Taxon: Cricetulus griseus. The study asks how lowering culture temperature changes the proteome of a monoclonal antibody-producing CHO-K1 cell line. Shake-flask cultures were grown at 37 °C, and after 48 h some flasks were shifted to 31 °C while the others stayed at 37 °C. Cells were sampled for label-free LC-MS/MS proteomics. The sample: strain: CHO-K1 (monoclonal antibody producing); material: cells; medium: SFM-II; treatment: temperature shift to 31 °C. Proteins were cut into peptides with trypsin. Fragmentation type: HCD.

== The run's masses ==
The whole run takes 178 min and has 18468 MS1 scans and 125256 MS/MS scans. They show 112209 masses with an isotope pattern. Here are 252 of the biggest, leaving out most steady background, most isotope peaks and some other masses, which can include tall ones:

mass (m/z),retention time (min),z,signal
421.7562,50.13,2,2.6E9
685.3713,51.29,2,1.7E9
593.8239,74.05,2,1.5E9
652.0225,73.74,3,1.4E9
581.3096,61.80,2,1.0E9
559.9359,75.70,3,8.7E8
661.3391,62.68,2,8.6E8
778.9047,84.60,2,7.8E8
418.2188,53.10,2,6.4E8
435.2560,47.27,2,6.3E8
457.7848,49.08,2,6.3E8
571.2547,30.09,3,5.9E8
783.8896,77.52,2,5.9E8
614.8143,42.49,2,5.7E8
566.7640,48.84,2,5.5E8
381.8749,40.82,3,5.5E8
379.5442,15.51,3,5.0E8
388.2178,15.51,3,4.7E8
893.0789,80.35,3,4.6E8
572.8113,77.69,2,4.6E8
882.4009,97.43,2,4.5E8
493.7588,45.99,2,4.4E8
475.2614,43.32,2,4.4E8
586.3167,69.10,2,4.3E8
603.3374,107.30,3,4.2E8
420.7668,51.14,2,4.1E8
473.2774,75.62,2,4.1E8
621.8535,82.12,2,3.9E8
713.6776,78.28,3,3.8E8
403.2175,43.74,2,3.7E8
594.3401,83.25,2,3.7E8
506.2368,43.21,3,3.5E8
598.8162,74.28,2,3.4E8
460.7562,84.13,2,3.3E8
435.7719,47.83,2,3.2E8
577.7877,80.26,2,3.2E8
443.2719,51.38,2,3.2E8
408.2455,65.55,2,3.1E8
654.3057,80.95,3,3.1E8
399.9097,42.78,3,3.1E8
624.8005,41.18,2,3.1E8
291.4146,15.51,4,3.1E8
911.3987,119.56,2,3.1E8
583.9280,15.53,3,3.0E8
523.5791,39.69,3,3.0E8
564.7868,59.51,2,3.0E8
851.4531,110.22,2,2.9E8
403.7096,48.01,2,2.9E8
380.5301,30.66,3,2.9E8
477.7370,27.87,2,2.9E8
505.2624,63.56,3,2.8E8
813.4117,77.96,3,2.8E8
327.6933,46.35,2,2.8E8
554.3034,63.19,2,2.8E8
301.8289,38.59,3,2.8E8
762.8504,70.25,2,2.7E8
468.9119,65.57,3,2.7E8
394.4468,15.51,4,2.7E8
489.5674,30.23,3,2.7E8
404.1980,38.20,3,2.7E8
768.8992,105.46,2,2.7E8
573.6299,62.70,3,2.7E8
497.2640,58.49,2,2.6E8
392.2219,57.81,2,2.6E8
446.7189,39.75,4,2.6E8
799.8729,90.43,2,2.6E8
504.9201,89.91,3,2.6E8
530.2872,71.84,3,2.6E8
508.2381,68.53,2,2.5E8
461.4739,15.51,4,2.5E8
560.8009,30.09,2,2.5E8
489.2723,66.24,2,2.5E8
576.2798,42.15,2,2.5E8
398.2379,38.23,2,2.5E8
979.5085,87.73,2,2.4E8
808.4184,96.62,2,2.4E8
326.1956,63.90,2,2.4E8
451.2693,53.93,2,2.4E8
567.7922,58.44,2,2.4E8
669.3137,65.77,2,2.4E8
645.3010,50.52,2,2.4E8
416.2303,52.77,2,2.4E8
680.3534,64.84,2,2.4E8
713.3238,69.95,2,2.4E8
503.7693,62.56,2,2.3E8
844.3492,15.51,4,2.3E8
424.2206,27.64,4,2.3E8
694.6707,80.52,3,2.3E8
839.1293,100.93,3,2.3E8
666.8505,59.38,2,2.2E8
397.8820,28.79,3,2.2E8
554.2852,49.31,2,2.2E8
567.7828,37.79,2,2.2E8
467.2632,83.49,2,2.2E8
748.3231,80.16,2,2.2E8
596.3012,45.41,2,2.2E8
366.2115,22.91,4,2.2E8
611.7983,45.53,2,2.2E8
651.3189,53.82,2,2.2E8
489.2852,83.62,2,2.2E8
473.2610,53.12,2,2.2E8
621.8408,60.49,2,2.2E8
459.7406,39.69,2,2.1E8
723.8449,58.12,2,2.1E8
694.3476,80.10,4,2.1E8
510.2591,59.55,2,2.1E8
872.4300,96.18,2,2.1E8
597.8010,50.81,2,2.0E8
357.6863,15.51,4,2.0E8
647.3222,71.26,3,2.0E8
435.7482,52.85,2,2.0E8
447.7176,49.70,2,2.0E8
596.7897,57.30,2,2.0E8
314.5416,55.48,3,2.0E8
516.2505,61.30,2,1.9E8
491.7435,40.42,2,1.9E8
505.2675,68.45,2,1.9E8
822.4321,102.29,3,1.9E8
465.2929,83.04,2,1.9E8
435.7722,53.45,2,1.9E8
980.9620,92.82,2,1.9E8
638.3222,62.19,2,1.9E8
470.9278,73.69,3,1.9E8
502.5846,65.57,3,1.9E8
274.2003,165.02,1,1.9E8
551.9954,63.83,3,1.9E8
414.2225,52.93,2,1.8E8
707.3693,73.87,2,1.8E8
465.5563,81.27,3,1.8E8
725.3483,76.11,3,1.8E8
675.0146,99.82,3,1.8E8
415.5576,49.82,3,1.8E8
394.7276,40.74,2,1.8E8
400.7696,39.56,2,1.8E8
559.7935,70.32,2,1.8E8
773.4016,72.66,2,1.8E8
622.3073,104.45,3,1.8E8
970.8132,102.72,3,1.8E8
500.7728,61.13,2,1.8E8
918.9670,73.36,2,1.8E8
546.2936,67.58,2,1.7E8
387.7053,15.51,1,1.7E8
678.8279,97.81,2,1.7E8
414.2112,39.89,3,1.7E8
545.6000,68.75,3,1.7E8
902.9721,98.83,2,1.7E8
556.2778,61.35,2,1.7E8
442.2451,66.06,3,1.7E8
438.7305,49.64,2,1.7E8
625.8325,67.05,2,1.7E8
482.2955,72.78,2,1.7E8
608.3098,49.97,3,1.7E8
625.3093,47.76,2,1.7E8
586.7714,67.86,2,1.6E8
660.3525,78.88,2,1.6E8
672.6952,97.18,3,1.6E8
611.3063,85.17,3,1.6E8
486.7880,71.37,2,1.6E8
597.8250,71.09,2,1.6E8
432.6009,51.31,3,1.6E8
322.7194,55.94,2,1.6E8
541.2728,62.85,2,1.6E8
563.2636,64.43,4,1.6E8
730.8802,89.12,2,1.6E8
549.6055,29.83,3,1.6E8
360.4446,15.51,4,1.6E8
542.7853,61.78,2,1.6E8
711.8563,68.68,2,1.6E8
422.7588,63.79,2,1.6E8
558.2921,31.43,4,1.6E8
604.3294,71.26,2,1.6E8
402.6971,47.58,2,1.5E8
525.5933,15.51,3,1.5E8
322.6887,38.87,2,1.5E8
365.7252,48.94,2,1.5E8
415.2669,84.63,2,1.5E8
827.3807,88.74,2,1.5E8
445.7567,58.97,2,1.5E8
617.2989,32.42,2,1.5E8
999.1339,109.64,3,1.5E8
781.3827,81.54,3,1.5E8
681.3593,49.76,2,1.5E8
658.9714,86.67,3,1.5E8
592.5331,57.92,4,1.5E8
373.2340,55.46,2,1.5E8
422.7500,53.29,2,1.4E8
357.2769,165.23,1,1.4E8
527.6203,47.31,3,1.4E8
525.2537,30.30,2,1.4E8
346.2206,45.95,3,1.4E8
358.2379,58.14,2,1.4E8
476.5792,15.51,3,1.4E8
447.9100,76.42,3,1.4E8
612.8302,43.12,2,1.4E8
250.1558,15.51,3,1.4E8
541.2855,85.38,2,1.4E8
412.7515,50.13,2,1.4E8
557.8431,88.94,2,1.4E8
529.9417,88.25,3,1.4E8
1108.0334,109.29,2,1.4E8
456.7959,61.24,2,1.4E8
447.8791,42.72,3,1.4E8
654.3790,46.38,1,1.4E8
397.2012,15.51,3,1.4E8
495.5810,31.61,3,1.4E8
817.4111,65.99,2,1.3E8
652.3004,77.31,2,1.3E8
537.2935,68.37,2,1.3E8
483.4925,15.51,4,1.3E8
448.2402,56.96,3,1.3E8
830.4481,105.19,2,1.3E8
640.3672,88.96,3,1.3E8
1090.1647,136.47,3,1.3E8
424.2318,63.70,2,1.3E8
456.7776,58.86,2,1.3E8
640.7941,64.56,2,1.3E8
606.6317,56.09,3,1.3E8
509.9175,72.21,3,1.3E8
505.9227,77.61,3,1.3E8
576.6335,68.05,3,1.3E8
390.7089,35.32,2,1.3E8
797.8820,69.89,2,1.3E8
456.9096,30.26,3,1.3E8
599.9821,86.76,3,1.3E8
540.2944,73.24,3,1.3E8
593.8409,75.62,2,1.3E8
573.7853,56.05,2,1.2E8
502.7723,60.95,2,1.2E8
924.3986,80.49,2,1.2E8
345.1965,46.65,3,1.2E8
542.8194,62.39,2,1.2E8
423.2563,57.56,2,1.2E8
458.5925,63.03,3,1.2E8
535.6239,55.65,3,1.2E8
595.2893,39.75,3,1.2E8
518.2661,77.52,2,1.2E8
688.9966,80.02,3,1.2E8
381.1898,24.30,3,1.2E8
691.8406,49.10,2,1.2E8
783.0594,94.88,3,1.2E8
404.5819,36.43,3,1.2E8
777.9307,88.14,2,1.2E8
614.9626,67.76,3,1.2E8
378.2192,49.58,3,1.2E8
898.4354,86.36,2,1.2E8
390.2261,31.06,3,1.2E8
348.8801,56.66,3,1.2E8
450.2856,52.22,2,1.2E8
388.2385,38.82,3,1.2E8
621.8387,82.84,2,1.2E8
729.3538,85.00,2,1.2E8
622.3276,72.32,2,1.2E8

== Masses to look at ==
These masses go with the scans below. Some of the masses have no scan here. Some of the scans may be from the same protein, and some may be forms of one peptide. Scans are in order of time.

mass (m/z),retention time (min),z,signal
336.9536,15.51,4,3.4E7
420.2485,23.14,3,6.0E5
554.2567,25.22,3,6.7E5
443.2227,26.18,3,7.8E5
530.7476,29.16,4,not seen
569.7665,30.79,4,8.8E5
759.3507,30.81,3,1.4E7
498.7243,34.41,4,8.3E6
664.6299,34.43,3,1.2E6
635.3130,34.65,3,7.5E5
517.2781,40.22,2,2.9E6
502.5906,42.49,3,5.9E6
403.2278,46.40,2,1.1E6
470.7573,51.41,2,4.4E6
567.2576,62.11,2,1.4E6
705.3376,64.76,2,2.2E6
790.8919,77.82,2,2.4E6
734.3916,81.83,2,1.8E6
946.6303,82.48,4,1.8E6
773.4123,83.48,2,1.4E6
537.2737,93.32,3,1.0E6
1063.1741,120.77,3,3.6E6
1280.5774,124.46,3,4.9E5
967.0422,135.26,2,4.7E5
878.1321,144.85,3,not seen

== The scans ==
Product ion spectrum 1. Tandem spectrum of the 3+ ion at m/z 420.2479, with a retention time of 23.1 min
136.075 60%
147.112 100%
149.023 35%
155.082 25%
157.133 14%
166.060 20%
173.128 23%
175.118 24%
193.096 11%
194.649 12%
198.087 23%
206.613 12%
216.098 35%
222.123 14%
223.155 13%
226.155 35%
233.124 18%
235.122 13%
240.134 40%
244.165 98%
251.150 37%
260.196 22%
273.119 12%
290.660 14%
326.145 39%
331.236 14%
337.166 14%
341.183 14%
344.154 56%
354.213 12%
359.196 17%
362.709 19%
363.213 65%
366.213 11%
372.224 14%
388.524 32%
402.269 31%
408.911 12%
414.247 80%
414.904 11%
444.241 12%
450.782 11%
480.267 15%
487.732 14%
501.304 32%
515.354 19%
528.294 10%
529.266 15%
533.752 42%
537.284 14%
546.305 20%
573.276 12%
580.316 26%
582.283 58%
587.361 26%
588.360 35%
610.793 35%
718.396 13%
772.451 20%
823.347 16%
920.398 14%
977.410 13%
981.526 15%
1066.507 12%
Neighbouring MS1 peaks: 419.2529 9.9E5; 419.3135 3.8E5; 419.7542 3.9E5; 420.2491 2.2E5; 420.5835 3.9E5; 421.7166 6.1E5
Rank 1: EKTKEQLAALK [very high, 99%]
Peaks accounted for:
m/z 147.112: y_1
m/z 414.247: parent-H2O^3
m/z 240.134: b_2-H2O
m/z 501.304: y_9^2
m/z 402.269: y_4
m/z 260.196: y_2
m/z 772.451: y_7
m/z 515.354: y_5
m/z 359.196: b_3
m/z 981.526: b_9-H2O
m/z 331.236: y_3
m/z 341.183: b_3-H2O
m/z 450.782: y_8^2

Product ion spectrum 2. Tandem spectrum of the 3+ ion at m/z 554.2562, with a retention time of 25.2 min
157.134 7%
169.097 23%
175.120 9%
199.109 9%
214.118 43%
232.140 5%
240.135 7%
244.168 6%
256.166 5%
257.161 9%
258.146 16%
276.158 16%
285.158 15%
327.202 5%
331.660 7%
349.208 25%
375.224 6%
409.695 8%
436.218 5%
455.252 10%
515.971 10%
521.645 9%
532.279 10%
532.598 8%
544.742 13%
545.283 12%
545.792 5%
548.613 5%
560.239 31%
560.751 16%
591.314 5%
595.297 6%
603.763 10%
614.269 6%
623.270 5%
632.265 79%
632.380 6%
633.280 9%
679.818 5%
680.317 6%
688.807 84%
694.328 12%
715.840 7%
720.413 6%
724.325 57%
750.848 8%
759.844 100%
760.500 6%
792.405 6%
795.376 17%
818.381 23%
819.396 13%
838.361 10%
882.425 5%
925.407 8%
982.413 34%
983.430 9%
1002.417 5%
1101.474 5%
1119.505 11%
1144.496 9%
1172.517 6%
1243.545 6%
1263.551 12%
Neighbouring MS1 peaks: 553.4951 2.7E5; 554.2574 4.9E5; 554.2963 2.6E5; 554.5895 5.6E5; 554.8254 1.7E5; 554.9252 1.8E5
Rank 1: AAAALGSHGSC(+57.02)SSEVEK [very high, 99%]
Peaks accounted for:
m/z 759.844: y_15^2
m/z 688.807: y_13^2
m/z 632.265: y_12^2
m/z 724.325: y_14^2
m/z 214.118: b_3
m/z 982.413: y_9
m/z 560.239: y_10^2
m/z 795.376: y_16^2
m/z 276.158: y_2
m/z 258.146: y_2-H2O
m/z 285.158: b_4
m/z 603.763: y_11^2
m/z 838.361: y_7
m/z 983.430: b_11
m/z 257.161: a_4
m/z 925.407: y_8
m/z 750.848: y_15-H2O^2
m/z 375.224: y_3
m/z 327.202: internal AAAL
m/z 1101.474: y_10-H2O
m/z 623.270: y_12-H2O^2
m/z 256.166: internal AAL

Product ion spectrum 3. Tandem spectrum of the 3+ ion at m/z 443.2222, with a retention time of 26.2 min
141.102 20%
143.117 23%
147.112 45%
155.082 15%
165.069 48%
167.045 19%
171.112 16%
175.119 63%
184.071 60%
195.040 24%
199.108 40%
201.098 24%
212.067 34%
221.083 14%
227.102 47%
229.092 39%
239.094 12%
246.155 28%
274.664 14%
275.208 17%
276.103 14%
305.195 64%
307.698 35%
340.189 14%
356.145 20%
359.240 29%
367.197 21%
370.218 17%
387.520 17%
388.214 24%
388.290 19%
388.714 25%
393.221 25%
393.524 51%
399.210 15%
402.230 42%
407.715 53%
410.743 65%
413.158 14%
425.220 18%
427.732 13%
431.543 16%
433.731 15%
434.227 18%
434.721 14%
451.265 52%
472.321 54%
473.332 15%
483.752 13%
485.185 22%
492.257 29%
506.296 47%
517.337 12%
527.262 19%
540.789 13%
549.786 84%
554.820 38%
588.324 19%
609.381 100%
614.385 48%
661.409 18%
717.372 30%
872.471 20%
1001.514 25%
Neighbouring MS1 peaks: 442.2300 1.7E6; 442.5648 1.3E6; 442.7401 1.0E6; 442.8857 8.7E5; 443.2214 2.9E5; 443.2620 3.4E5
Rank 1: NNPEEEPELKK selected as M+1 [very high, 99%]
Peaks accounted for:
m/z 549.786: y_9^2
m/z 614.385: y_5
m/z 147.112: y_1
m/z 229.092: b_2
m/z 307.698: y_5^2
m/z 212.067: b_2-NH3
m/z 492.257: y_8-H2O^2
m/z 1001.514: y_8
m/z 201.098: a_2
m/z 485.185: internal PEEE
m/z 356.145: internal PEE
m/z 872.471: y_7
m/z 388.290: y_3
m/z 275.208: y_2
m/z 340.189: internal PEL
m/z 540.789: y_9-H2O^2
m/z 427.732: y_7-H2O^2
m/z 517.337: y_4

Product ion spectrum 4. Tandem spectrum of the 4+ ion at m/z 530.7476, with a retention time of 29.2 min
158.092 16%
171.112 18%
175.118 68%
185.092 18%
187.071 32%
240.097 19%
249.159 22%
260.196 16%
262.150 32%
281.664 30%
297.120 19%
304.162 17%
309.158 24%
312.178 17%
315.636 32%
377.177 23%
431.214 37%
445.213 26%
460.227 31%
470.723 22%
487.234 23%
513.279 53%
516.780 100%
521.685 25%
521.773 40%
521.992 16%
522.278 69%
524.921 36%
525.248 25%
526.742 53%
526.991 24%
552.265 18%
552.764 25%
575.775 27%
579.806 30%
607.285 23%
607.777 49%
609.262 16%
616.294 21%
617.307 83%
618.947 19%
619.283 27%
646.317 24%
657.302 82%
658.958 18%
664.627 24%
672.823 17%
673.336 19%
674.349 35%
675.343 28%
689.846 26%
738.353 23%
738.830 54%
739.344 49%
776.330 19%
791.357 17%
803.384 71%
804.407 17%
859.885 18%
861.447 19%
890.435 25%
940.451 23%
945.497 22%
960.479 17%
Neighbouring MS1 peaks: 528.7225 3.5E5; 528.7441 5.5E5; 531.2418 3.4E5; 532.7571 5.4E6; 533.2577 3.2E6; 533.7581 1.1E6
Rank 1: KHHEDEIQYHEQEIER [very high, 99%]
Peaks accounted for:
m/z 803.384: y_6
m/z 175.118: y_1
m/z 607.777: y_9-NH3^2
m/z 674.349: y_5
m/z 315.636: b_5-NH3^2
m/z 619.283: y_14^3 isotope
m/z 445.213: b_7^2
m/z 552.764: y_8^2 isotope
m/z 664.627: y_15^3
m/z 607.285: y_9-H2O^2
m/z 940.451: y_7
m/z 470.723: y_7^2
m/z 616.294: y_9^2
m/z 776.330: b_6
m/z 618.947: y_14^3
m/z 552.265: y_8^2
m/z 304.162: y_2
m/z 672.823: y_10^2
m/z 158.092: y_1-NH3

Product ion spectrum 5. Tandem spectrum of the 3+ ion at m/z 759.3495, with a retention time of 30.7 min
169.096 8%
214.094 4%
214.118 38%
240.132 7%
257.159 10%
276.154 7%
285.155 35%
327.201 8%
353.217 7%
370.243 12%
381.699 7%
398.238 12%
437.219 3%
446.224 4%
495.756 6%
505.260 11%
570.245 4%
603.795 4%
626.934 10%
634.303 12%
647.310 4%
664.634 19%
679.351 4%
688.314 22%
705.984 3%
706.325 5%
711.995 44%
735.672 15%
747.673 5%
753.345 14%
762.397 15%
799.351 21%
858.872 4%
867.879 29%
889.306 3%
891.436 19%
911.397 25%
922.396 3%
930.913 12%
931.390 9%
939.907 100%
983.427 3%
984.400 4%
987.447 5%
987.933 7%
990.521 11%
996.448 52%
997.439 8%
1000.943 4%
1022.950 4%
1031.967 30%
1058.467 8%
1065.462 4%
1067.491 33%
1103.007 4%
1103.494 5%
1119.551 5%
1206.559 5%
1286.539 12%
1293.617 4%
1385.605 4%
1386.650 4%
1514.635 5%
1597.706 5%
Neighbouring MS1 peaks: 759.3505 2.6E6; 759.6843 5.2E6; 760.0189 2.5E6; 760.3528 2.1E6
Against scan 2, the neutral mass is about 615.28 Da heavier. The peaks in common include that scan's b_3, b_4, b_11 and y_2. Shifted by that mass, divided by the ion's charge: scan 2's y_9 to 1597.706 (y_14 here), y_10^2 to 867.879 (y_15^2 here), y_11^2 to 911.397 (y_16^2 here), y_12^2 to 939.907 (y_17^2 here), y_13^2 to 996.448 (y_18^2 here).
Rank 1: AAAALGSHGSC(+57.02)SSEVEKETQEK [very high, 99%]
Peaks accounted for:
m/z 939.907: y_17^2
m/z 996.448: y_18^2
m/z 711.995: y_20^3
m/z 214.118: b_3
m/z 285.155: b_4
m/z 1067.491: y_20^2
m/z 1031.967: y_19^2
m/z 867.879: y_15^2
m/z 911.397: y_16^2
m/z 688.314: y_19^3
m/z 799.351: y_14^2
m/z 891.436: y_7
m/z 762.397: y_6
m/z 735.672: y_21^3
m/z 753.345: parent-H2O^3
m/z 398.238: b_5
m/z 634.303: y_5
m/z 1286.539: b_14
m/z 370.243: a_5
m/z 505.260: y_4
m/z 257.159: a_4
m/z 931.390: y_17-NH3^2
m/z 327.201: internal AAAL
m/z 381.699: y_6^2
m/z 987.933: y_18-NH3^2
m/z 276.154: y_2
m/z 495.756: y_8^2
m/z 1514.635: b_16
m/z 1597.706: y_14
m/z 987.447: y_18-H2O^2
m/z 1119.551: y_9
m/z 647.310: y_11^2
m/z 1385.605: b_15
m/z 1000.943: b_20^2
m/z 1293.617: y_11
m/z 570.245: b_13-H2O^2
m/z 1022.950: y_19-H2O^2
m/z 858.872: y_15-H2O^2
m/z 1065.462: b_21^2
m/z 679.351: b_8
m/z 603.795: y_10^2
m/z 1103.007: y_21^2
m/z 446.224: y_7^2
m/z 983.427: b_11
m/z 437.219: y_7-H2O^2

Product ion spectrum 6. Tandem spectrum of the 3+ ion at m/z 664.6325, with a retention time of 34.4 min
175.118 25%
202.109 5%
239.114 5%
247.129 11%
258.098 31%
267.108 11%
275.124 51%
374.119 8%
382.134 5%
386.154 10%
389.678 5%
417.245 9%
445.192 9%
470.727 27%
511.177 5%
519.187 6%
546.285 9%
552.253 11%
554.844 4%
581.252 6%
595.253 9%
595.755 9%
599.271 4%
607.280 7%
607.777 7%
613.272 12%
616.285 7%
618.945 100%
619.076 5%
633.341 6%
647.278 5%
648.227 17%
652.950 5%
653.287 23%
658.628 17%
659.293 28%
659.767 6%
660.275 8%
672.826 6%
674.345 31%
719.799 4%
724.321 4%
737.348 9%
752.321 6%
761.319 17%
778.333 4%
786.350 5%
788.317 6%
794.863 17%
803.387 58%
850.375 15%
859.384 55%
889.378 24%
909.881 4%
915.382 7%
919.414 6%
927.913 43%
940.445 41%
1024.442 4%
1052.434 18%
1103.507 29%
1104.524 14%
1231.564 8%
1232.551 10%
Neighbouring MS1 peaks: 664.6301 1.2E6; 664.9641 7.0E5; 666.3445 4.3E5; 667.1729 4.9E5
Compared with scan 4, the neutral mass is about 128.09 Da lighter. Recurring here: scan 4's y_5, y_6, y_7, y_7^2, y_8^2, y_9^2, y_10^2 and y_14^3.
Rank 1: HHEDEIQYHEQEIER [very high, 99%]
Peaks accounted for:
m/z 618.945: y_14^3
m/z 803.387: y_6
m/z 859.384: y_13^2
m/z 275.124: b_2
m/z 927.913: y_14^2
m/z 940.445: y_7
m/z 674.345: y_5
m/z 1103.507: y_8
m/z 470.727: y_7^2
m/z 175.118: y_1
m/z 889.378: b_7
m/z 1052.434: b_8
m/z 761.319: b_6
m/z 658.628: parent-H2O^3
m/z 794.863: y_12^2
m/z 850.375: y_13-H2O^2
m/z 552.253: y_8^2
m/z 247.129: a_2
m/z 267.108: internal HE
m/z 386.154: b_3-H2O
m/z 737.348: y_11^2
m/z 445.192: b_7^2
m/z 595.755: b_9^2 isotope
m/z 595.253: b_9^2
m/z 546.285: y_4
m/z 417.245: y_3
m/z 1231.564: y_9
m/z 374.119: internal EDE
m/z 616.285: y_9^2
m/z 607.777: y_9-NH3^2
m/z 607.280: y_9-H2O^2
m/z 788.317: b_12^2
m/z 672.826: y_10^2
m/z 511.177: internal HEDE
m/z 239.114: internal HE-CO
m/z 382.134: internal HED
m/z 1024.442: a_8

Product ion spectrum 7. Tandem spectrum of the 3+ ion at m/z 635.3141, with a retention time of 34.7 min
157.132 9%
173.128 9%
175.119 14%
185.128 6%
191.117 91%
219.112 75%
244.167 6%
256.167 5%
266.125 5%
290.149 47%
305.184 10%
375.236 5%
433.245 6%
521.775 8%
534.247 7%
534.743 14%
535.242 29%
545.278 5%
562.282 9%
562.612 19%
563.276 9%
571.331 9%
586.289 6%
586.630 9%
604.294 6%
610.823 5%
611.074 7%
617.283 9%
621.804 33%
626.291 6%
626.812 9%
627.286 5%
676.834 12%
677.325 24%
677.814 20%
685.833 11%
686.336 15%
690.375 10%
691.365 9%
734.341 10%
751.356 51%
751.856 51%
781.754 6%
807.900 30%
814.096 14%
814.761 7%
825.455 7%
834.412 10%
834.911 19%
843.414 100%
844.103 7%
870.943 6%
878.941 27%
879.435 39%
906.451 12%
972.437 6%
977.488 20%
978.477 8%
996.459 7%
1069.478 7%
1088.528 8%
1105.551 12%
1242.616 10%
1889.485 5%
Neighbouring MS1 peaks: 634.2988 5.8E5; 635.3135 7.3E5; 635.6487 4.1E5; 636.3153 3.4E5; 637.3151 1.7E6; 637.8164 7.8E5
Rank 1: FAALMQHQATDKEQTGK [very high, 99%]
Peaks accounted for:
m/z 843.414: y_15^2
m/z 191.117: a_2
m/z 219.112: b_2
m/z 751.856: y_13^2 isotope
m/z 751.356: y_13^2
m/z 290.149: b_3
m/z 879.435: y_16^2 isotope
m/z 621.804: y_11^2
m/z 807.900: y_14^2
m/z 878.941: y_16^2
m/z 677.325: y_12-NH3^2
m/z 977.488: y_9
m/z 562.612: y_15^3
m/z 834.911: y_15-NH3^2
m/z 686.336: y_12^2 isotope
m/z 1105.551: y_10
m/z 676.834: y_12-H2O^2
m/z 906.451: y_8
m/z 685.833: y_12^2
m/z 1242.616: y_11
m/z 834.412: y_15-H2O^2
m/z 690.375: y_6
m/z 305.184: y_3
m/z 562.282: y_5
m/z 157.132: internal AL-CO
m/z 1088.528: y_10-NH3
m/z 586.289: y_16^3
m/z 433.245: y_4
m/z 185.128: internal AL
m/z 266.125: internal QH
m/z 256.167: internal AAL

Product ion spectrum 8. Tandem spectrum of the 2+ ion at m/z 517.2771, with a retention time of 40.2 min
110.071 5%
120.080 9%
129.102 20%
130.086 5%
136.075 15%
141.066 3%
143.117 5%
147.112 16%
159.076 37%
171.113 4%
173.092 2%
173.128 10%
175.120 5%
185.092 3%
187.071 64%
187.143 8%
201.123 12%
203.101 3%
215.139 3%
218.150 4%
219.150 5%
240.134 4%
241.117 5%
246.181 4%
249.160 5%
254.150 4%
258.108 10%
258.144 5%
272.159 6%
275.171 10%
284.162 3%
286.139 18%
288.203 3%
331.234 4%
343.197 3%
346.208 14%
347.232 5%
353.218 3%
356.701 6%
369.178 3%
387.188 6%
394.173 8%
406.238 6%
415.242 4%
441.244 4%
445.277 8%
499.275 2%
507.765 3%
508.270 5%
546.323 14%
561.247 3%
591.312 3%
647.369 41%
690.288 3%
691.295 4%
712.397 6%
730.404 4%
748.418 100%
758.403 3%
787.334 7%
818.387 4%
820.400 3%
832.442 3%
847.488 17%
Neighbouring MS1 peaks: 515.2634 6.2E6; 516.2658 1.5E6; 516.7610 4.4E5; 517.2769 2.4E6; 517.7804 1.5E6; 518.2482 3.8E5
Rank 1: DAVTTTVAGAK [very high, 99%]
Peaks accounted for:
m/z 748.418: y_8
m/z 187.071: b_2
m/z 647.369: y_7
m/z 159.076: a_2
m/z 129.102: y_1-H2O
m/z 286.139: b_3
m/z 847.488: y_9
m/z 147.112: y_1
m/z 346.208: y_4
m/z 546.323: y_6
m/z 201.123: y_2-NH3
m/z 275.171: y_3
m/z 445.277: y_5
m/z 272.159: internal AVT
m/z 387.188: b_4
m/z 258.144: a_3
m/z 130.086: y_1-NH3
m/z 508.270: parent-H2O^2
m/z 143.117: internal AV-CO
m/z 254.150: internal AVT-H2O
m/z 218.150: y_2
m/z 730.404: y_8-H2O
m/z 415.242: y_9-H2O^2
m/z 171.113: internal AV
m/z 369.178: b_4-H2O
m/z 185.092: internal TT-H2O
m/z 203.101: internal TT

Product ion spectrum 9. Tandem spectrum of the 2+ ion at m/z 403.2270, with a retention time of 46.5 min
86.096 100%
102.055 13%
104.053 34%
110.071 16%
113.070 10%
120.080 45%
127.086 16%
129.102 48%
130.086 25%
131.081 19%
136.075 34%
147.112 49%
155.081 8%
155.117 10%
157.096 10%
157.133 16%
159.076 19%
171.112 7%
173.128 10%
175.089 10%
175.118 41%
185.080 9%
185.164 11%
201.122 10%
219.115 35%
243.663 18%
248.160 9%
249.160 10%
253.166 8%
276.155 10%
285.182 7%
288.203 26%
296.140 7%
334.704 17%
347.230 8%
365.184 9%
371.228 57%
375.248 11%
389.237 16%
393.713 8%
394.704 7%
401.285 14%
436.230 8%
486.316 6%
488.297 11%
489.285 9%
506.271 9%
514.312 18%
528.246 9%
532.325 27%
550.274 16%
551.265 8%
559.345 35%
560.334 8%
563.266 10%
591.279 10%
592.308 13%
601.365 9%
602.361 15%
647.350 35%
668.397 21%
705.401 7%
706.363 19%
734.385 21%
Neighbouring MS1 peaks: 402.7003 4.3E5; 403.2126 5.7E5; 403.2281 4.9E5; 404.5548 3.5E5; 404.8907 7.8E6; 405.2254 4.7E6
Rank 1: M(+15.99)VAVLEK [very high, 99%]
Peaks accounted for:
m/z 86.096: L/I immonium
m/z 371.228: y_3-H2O
m/z 147.112: y_1
m/z 129.102: y_1-H2O
m/z 559.345: y_5
m/z 219.115: a_2
m/z 104.053: M immonium
m/z 130.086: y_1-NH3
m/z 389.237: y_3
m/z 102.055: E immonium
m/z 276.155: y_2

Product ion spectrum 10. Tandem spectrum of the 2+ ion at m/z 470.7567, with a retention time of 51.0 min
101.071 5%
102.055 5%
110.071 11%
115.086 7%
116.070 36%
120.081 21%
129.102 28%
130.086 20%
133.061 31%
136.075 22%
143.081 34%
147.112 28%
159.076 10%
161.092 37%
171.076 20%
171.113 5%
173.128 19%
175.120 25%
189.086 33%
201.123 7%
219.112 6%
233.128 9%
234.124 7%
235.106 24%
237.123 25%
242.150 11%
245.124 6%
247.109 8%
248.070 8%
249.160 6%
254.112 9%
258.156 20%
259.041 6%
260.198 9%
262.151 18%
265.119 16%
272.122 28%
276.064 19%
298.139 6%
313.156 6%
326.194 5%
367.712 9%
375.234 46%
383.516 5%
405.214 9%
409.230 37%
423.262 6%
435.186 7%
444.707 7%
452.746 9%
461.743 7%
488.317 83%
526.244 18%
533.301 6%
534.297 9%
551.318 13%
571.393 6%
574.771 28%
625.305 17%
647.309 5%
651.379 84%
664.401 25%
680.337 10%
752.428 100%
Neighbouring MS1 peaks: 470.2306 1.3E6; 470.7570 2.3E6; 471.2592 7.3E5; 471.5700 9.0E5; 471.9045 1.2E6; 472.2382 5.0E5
Rank 1: STTYLLSR [very high, 99%]
Peaks accounted for:
m/z 752.428: y_6
m/z 651.379: y_5
m/z 488.317: y_4
m/z 375.234: y_3
m/z 161.092: a_2
m/z 189.086: b_2
m/z 272.122: b_3-H2O
m/z 237.123: internal TY-CO
m/z 175.120: y_1
m/z 136.075: Y immonium
m/z 171.076: b_2-H2O
m/z 173.128: internal LS-CO
m/z 262.151: y_2
m/z 265.119: internal TY
m/z 367.712: y_6-H2O^2
m/z 247.109: internal TY-H2O
m/z 201.123: internal LS
m/z 435.186: b_4-H2O
m/z 245.124: y_2-NH3
m/z 326.194: y_5^2

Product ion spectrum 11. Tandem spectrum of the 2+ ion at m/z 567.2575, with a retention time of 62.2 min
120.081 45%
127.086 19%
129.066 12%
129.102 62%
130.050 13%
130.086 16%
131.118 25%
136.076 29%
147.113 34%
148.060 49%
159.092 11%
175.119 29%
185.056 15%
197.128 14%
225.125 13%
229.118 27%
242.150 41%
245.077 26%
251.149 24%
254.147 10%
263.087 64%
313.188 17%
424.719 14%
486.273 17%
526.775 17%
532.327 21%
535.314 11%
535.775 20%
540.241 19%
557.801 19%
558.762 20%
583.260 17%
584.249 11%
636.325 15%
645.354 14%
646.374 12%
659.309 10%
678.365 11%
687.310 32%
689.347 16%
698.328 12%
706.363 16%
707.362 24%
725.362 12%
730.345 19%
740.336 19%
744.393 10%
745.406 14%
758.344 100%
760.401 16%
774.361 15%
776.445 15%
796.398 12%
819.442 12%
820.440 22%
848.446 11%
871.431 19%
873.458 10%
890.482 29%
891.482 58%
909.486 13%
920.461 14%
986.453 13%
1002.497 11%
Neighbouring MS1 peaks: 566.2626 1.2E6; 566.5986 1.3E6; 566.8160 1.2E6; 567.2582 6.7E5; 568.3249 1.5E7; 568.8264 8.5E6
Rank 1: LHSSDFALDE [very high, 99%]
Peaks accounted for:
m/z 758.344: b_7
m/z 263.087: y_2
m/z 148.060: y_1
m/z 120.081: F immonium
m/z 687.310: b_6
m/z 245.077: y_2-H2O
m/z 251.149: b_2
m/z 540.241: b_5
m/z 871.431: b_8
m/z 740.336: b_7-H2O
m/z 986.453: b_9
m/z 130.050: y_1-H2O
m/z 659.309: a_6

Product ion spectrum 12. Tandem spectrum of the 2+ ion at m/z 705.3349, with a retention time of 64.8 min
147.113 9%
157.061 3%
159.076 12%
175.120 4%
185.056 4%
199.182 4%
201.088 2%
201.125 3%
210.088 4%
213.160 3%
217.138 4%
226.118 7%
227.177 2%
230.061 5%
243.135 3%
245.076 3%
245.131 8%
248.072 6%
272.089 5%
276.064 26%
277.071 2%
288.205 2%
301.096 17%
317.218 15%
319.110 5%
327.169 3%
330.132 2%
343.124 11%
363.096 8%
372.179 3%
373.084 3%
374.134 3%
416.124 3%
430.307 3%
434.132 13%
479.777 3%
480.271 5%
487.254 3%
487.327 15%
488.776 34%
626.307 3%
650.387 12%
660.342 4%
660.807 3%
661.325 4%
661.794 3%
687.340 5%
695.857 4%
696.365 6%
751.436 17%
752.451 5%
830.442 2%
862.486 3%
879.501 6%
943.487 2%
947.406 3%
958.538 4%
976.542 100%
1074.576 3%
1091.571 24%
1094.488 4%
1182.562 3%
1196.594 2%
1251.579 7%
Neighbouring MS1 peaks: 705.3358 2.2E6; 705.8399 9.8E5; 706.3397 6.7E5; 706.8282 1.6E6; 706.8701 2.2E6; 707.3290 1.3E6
Rank 1: ASC(+57.02)DPQTYGIGLK [very high, 99%]
Peaks accounted for:
m/z 976.542: y_9
m/z 488.776: y_9^2
m/z 276.064: internal C(+57.02)D
m/z 1091.571: y_10
m/z 751.436: y_7
m/z 301.096: b_3-H2O
m/z 317.218: y_3
m/z 487.327: y_5
m/z 434.132: b_4
m/z 159.076: b_2
m/z 650.387: y_6
m/z 147.113: y_1
m/z 363.096: internal SC(+57.02)D
m/z 226.118: internal PQ
m/z 248.072: internal SC(+57.02)
m/z 879.501: y_8
m/z 230.061: internal SC(+57.02)-H2O
m/z 319.110: b_3
m/z 480.271: y_9-NH3^2
m/z 958.538: y_9-H2O
m/z 416.124: b_4-H2O
m/z 626.307: y_11^2
m/z 430.307: y_4
m/z 479.777: y_9-H2O^2
m/z 660.807: y_12-H2O^2

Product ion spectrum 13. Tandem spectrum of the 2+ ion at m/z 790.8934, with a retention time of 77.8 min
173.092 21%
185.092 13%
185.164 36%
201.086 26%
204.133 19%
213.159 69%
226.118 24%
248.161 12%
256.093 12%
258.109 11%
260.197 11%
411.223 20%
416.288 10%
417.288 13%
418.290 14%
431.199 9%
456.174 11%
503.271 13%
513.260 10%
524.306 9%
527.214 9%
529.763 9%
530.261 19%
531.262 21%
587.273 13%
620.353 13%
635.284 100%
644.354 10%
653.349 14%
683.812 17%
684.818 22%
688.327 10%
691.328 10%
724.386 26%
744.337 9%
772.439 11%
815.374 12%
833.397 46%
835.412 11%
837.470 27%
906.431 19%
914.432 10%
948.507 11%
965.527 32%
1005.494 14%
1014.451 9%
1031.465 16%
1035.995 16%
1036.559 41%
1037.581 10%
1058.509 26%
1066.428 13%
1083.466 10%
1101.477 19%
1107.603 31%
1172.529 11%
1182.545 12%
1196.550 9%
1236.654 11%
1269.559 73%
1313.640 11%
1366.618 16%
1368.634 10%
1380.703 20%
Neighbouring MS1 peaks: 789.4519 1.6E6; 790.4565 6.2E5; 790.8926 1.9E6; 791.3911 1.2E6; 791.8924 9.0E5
Rank 1: AEGSEAAQLAEIYTK [very high, 99%]
Peaks accounted for:
m/z 1036.559: y_9
m/z 965.527: y_8
m/z 1107.603: y_10
m/z 837.470: y_7
m/z 201.086: b_2
m/z 724.386: y_6
m/z 173.092: a_2
m/z 411.223: y_3
m/z 1380.703: y_13
m/z 653.349: y_5
m/z 248.161: y_2
m/z 1236.654: y_11
m/z 948.507: y_8-NH3
m/z 456.174: b_5-H2O
m/z 258.109: b_3
m/z 527.214: b_6-H2O
m/z 524.306: y_4

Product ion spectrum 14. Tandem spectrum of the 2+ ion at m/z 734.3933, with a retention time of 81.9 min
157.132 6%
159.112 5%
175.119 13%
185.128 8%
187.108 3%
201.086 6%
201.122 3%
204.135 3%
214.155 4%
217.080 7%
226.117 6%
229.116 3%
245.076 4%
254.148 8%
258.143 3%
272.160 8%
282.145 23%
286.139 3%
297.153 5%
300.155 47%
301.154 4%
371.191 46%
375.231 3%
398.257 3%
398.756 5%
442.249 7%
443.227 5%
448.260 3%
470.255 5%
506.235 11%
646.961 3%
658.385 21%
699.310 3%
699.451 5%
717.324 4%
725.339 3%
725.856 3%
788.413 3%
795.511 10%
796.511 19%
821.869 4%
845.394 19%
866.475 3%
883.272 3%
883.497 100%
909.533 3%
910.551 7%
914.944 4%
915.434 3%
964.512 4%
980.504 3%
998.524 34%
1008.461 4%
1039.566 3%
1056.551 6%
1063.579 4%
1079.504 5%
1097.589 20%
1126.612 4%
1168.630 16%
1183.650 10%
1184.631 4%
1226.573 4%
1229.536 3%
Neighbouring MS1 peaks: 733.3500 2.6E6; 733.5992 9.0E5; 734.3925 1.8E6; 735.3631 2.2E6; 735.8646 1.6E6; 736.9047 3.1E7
Rank 1: (+42.01)-ASVAVDPQPSVVTR [very high, 99%]
Peaks accounted for:
m/z 883.497: y_8
m/z 300.155: b_3
m/z 371.191: b_4
m/z 998.524: y_9
m/z 282.145: b_3-H2O
m/z 658.385: y_6
m/z 1097.589: y_10
m/z 1168.630: y_11
m/z 175.119: y_1
m/z 272.160: a_3
m/z 442.249: y_8^2
m/z 226.117: internal PQ
m/z 201.086: b_2
m/z 470.255: b_5
m/z 159.112: internal SV-CO
m/z 375.231: y_3
m/z 258.143: internal SVA
m/z 980.504: y_9-H2O
m/z 866.475: y_8-NH3
m/z 187.108: internal SV
m/z 286.139: internal AVD
m/z 201.122: internal VT

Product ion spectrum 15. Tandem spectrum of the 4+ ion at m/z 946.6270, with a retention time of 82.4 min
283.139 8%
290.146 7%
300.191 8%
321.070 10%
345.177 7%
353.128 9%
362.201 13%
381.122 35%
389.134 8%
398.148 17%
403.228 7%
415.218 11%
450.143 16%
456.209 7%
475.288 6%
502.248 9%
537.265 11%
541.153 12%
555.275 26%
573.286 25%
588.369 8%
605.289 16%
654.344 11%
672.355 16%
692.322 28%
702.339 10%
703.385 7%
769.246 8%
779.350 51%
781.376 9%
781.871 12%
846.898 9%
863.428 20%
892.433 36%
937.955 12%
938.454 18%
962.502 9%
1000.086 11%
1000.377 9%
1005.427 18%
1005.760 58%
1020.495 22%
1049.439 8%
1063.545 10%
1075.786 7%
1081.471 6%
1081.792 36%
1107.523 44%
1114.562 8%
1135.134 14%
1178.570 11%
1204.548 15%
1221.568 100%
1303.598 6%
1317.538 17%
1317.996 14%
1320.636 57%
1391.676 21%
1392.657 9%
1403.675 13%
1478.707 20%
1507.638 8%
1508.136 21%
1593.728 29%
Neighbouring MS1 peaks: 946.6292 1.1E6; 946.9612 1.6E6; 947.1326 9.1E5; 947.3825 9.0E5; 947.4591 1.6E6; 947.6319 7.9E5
Rank 1: YGC(+57.02)C(+57.02)PMPNAVC(+57.02)C(+57.02)SDHLHC(+57.02)C(+57.02)PQDTVC(+57.02)DLIQSK selected as M+1 [low, 60%]; or YGC(+57.02)C(+57.02)PMPN(+0.98)AVC(+57.02)C(+57.02)SDHLHC(+57.02)C(+57.02)PQDTVC(+57.02)DLIQSK [very low, 20%]
Peaks accounted for, taking the likeliest candidate:
m/z 1005.760: y_25^3 isotope
m/z 381.122: b_3
m/z 1508.136: y_25^2 isotope
m/z 863.428: y_7
m/z 1005.427: y_25^3
m/z 1403.675: y_12
m/z 362.201: y_3
m/z 541.153: b_4
m/z 1178.570: y_10
m/z 702.339: y_12^2
m/z 1063.545: y_9
m/z 962.502: y_8
m/z 353.128: a_3
m/z 588.369: y_5
m/z 1507.638: y_25^2
m/z 769.246: b_6
m/z 345.177: y_3-NH3
m/z 475.288: y_4

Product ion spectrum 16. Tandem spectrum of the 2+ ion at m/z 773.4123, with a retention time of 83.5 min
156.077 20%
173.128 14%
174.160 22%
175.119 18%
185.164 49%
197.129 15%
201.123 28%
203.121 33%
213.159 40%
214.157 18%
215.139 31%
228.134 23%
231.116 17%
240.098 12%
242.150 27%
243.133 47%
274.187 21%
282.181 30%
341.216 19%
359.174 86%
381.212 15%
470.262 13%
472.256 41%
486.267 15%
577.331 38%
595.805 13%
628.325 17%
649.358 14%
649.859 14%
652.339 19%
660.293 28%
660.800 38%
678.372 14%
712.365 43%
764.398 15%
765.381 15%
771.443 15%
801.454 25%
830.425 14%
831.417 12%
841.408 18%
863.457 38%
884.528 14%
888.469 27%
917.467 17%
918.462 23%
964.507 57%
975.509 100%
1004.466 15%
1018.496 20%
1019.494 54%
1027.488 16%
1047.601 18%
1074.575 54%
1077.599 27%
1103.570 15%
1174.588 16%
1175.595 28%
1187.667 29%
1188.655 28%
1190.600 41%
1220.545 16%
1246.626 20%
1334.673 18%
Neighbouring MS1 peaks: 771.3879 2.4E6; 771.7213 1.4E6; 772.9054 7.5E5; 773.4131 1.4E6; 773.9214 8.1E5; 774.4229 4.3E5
Rank 1: MVQLVSSGVENALAK [high, 90%]
Peaks accounted for:
m/z 975.509: y_10
m/z 359.174: b_3
m/z 1074.575: y_11
m/z 472.256: b_4
m/z 203.121: a_2
m/z 1187.667: y_12
m/z 201.123: y_2-NH3
m/z 888.469: y_9
m/z 801.454: y_8
m/z 341.216: internal VQL
m/z 628.325: y_6-NH3
m/z 231.116: b_2
m/z 649.859: y_13-NH3^2
m/z 649.358: y_13-H2O^2
Looks chimeric with: VLEQLTGQTPVFSK/2 at m/z 773.93, with b_2 213.159, y_3 381.212, b_4 470.262, y_5 577.331, y_8 863.457, y_9 964.507, y_10 1077.599

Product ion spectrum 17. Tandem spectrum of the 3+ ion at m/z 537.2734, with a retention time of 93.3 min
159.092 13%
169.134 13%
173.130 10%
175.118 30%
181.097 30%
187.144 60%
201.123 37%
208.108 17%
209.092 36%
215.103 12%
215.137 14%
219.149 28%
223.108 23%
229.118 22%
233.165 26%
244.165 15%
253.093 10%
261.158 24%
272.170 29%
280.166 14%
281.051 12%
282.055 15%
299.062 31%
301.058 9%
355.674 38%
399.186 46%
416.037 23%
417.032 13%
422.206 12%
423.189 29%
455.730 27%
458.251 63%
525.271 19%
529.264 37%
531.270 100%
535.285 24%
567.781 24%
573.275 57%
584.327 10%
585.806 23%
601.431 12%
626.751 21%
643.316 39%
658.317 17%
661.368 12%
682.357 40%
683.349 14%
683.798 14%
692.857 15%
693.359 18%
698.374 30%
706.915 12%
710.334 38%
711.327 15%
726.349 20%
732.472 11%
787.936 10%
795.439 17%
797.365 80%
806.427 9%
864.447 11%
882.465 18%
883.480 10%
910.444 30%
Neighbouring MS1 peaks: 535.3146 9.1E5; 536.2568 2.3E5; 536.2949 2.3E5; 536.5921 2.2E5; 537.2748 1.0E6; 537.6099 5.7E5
Rank 1: QPVDIFLSHDWPR [very high, 99%]
Peaks accounted for:
m/z 531.270: parent-H2O^3
m/z 797.365: y_6
m/z 458.251: y_3
m/z 573.275: y_4
m/z 399.186: y_6^2
m/z 682.357: b_6-H2O
m/z 643.316: y_10^2
m/z 355.674: y_5^2
m/z 710.334: y_5
m/z 529.264: y_8^2
m/z 201.123: internal LS
m/z 209.092: b_2-NH3
m/z 175.118: y_1
m/z 910.444: y_7
m/z 272.170: y_2
m/z 423.189: b_4-NH3
m/z 455.730: y_7^2
m/z 233.165: internal IF-CO
m/z 261.158: internal IF
m/z 535.285: b_5-H2O
m/z 567.781: b_10-H2O^2
m/z 585.806: y_9^2
m/z 229.118: internal DI
m/z 693.359: y_11^2 isotope
m/z 882.465: b_8-H2O
m/z 208.108: b_2-H2O
m/z 795.439: b_7-H2O
m/z 692.857: y_11^2
m/z 683.349: b_6-NH3
m/z 159.092: W immonium
m/z 215.103: internal VD
m/z 422.206: b_4-H2O
m/z 173.130: internal LS-CO
m/z 253.093: internal HD

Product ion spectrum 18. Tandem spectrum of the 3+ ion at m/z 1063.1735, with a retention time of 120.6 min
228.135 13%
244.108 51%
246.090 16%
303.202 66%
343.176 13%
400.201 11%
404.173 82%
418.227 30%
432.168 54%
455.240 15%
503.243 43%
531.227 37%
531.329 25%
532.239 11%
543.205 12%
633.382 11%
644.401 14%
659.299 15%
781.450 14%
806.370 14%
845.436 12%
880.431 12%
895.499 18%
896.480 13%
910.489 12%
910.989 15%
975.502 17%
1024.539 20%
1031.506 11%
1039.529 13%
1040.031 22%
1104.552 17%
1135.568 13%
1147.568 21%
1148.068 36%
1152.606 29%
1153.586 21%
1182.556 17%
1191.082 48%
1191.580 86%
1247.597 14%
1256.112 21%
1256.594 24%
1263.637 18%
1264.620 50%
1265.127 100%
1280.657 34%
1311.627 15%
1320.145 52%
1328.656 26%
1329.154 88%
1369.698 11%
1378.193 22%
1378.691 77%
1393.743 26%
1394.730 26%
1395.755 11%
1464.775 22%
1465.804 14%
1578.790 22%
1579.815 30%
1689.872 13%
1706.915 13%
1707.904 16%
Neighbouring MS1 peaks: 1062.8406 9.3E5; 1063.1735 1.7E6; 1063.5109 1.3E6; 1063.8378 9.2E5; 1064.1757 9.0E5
Rank 1: GMGWVQFSSEEELQN(+0.98)ALQQENHIIDGVK [moderate, 70%]; or GMGWVQFSSEEELQNALQQENHIIDGVK selected as M+1 [very low, 25%]
Peaks accounted for, taking the likeliest candidate:
m/z 1265.127: y_22^2
m/z 1329.154: y_23^2
m/z 1191.580: y_21^2
m/z 404.173: a_4
m/z 1378.691: y_24^2
m/z 303.202: y_3
m/z 432.168: b_4
m/z 1320.145: y_23-H2O^2
m/z 244.108: internal GW
m/z 1148.068: y_20^2
m/z 1280.657: y_11
m/z 418.227: y_4
m/z 1579.815: y_14
m/z 1152.606: y_10
m/z 1393.743: y_12
m/z 1256.594: y_22-NH3^2
m/z 1040.031: y_18^2
m/z 1464.775: y_13
m/z 1256.112: y_22-H2O^2
m/z 1024.539: y_9
m/z 1263.637: y_11-NH3
m/z 895.499: y_8
m/z 1182.556: y_21-H2O^2
m/z 1104.552: y_19^2
m/z 975.502: y_17^2
m/z 246.090: b_3
m/z 910.989: y_16^2
m/z 659.299: b_6
m/z 781.450: y_7
m/z 644.401: y_6
m/z 806.370: b_7
m/z 343.176: internal GWV
m/z 228.135: internal VQ
m/z 1135.568: y_10-NH3
m/z 1689.872: y_15-H2O
m/z 845.436: y_15-H2O^2
m/z 1031.506: y_18-NH3^2

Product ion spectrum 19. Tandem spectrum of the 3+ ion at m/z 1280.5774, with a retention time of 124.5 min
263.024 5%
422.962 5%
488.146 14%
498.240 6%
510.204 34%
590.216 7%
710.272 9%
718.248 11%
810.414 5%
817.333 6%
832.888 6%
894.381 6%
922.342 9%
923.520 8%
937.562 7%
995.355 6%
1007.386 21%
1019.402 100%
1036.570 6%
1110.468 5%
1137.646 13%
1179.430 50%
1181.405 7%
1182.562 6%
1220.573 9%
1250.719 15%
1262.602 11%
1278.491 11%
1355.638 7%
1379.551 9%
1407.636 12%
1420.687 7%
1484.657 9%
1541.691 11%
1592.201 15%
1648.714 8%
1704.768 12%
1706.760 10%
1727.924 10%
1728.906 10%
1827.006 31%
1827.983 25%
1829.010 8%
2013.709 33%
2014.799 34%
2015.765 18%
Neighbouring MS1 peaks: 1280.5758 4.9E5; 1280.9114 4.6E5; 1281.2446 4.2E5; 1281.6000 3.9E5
Rank 1: VKAPLSLLDAEIFQSDVPC(+57.02)DDFTVC(+57.02)PPDNTC(+57.02)C(+57.02)R [high, 90%]
Peaks accounted for:
m/z 1019.402: y_8
m/z 1179.430: y_9
m/z 510.204: y_8^2
m/z 1827.006: b_17
m/z 1007.386: y_16^2
m/z 1250.719: b_12
m/z 488.146: internal PC(+57.02)DD
m/z 1137.646: b_11
m/z 1278.491: y_10
m/z 1727.924: b_16
m/z 1379.551: y_11
m/z 710.272: y_5
m/z 922.342: y_7
m/z 590.216: y_9^2
m/z 937.562: b_9

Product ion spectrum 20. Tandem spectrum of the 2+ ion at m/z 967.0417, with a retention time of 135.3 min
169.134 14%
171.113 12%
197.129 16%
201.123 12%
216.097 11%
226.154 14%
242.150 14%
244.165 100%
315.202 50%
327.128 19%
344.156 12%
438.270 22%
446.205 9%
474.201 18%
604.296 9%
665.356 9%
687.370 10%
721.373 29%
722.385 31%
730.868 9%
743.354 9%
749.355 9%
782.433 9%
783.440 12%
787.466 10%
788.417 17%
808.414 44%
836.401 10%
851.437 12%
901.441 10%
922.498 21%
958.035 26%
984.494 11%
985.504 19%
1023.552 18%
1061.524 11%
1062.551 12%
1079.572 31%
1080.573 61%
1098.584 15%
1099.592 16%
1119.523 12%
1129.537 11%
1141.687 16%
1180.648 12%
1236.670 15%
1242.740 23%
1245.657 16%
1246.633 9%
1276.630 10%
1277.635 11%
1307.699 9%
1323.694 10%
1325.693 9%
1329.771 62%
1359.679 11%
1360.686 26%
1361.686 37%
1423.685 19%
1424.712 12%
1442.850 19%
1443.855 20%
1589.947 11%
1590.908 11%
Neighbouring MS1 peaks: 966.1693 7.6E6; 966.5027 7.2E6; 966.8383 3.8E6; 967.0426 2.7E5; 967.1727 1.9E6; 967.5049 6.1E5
Rank 1: QSGAFLSTSEALILQLVR [high, 90%]
Peaks accounted for:
m/z 1329.771: y_12
m/z 958.035: parent-H2O^2
m/z 1242.740: y_11
m/z 1443.855: y_13 isotope
m/z 327.128: b_4-NH3
m/z 1442.850: y_13
m/z 474.201: b_5-NH3
m/z 1141.687: y_10
m/z 344.156: b_4
m/z 216.097: b_2
Looks chimeric with: LGAPVSSGLSDLFDLTSGVGTLSGSYVAPK/3 at m/z 965.84, with b_2 171.113, b_3 242.150, y_2 244.165, y_3 315.202, b_5 438.270, y_8 808.414, b_11 984.494, y_11 1079.572, b_14 1359.679

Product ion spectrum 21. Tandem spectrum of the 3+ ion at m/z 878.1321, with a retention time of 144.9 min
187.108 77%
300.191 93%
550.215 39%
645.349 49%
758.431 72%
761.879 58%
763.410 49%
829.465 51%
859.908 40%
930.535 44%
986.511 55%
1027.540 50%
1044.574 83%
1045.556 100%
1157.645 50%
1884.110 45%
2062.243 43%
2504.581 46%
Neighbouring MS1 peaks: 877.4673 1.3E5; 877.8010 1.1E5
Rank 1: SVLLC(+57.02)GLETQVC(+57.02)ILNTALDLLER selected as M+2 [high, 85%]
Peaks accounted for:
m/z 300.191: b_3
m/z 1044.574: y_9
m/z 187.108: b_2
m/z 758.431: y_6
m/z 829.465: y_7
m/z 1027.540: y_9-NH3
m/z 1157.645: y_10
m/z 645.349: y_5
m/z 930.535: y_8

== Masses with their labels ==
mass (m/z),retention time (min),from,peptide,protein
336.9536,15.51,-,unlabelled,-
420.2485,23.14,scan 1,EKTKEQLAALK,Atp5if1
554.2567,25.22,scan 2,AAAALGSHGSC(+57.02)SSEVEK,Atp6v1g1
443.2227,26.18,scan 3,NNPEEEPELKK selected as M+1,BAG family molecular chaperone regulator 1 (A0A8C2MWD5)
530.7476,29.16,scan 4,KHHEDEIQYHEQEIER,Atp5if1
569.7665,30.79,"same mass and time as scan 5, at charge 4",AAAALGSHGSC(+57.02)SSEVEKETQEK,Atp6v1g1
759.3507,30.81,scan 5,AAAALGSHGSC(+57.02)SSEVEKETQEK,Atp6v1g1
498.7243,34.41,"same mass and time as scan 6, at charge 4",HHEDEIQYHEQEIER,Atp5if1
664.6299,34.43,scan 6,HHEDEIQYHEQEIER,Atp5if1
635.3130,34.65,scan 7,FAALMQHQATDKEQTGK,Dbr1
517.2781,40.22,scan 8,DAVTTTVAGAK,Plin2
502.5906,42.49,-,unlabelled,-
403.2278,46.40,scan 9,M(+15.99)VAVLEK,Grn
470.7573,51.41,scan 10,STTYLLSR,Grn
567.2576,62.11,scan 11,LHSSDFALDE,BAG family molecular chaperone regulator 1 (A0A8C2MWD5)
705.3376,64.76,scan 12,ASC(+57.02)DPQTYGIGLK,Etfdh
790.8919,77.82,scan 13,AEGSEAAQLAEIYTK,Abcf3
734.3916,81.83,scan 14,(+42.01)-ASVAVDPQPSVVTR,Plin2
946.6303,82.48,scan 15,YGC(+57.02)C(+57.02)PMPNAVC(+57.02)C(+57.02)SDHLHC(+57.02)C(+57.02)PQDTVC(+57.02)DLIQSK selected as M+1 (modification uncertain),Grn
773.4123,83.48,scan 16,MVQLVSSGVENALAK,Plin2
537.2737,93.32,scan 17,QPVDIFLSHDWPR,Dbr1
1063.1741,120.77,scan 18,GMGWVQFSSEEELQN(+0.98)ALQQENHIIDGVK (uncertain),Slirp
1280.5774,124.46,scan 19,VKAPLSLLDAEIFQSDVPC(+57.02)DDFTVC(+57.02)PPDNTC(+57.02)C(+57.02)R,Grn
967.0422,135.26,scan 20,QSGAFLSTSEALILQLVR,Isochorismatase domain-containing protein 2A isoform X2 (A0A9J7K9I8)
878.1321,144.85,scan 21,SVLLC(+57.02)GLETQVC(+57.02)ILNTALDLLER selected as M+2,Isochorismatase domain-containing protein 2A isoform X2 (A0A9J7K9I8)

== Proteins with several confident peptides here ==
- Scans 1, 4 and 6: 3 peptides of ATPase inhibitor, mitochondrial (Atp5if1, G3H1Z3). These scans cover residues 61-87 of its 106 residues.
- Scans 2 and 5: 2 peptides of V-type proton ATPase subunit G (Atp6v1g1, G3HHY9). These scans cover residues 59-80 of its 118 residues.
- Scans 3 and 11: 2 peptides of BAG family molecular chaperone regulator 1 (A0A8C2MWD5). These scans cover residues 229-239 and 343-352 of its 352 residues.
- Scans 7 and 17: 2 peptides of Lariat debranching enzyme (Dbr1, A0A9J7JNW7). These scans cover residues 166-178 and 231-247 of its 546 residues.
- Scans 8, 14 and 16: 3 peptides of Perilipin (Plin2, G3IKA3). These scans cover residues 2-15, 117-127 and 168-182 of its 432 residues.
- Scans 9, 10, 15 and 19: 4 peptides of Progranulin (Grn, A0A8C2QF35). These scans cover residues 241-271, 277-284, 362-394 and 436-442 of its 605 residues.
- Scans 20 and 21: 2 peptides of Isochorismatase domain-containing protein 2A isoform X2 (LOC100767490, A0A9J7K9I8). These scans cover residues 123-145 and 173-190 of its 229 residues.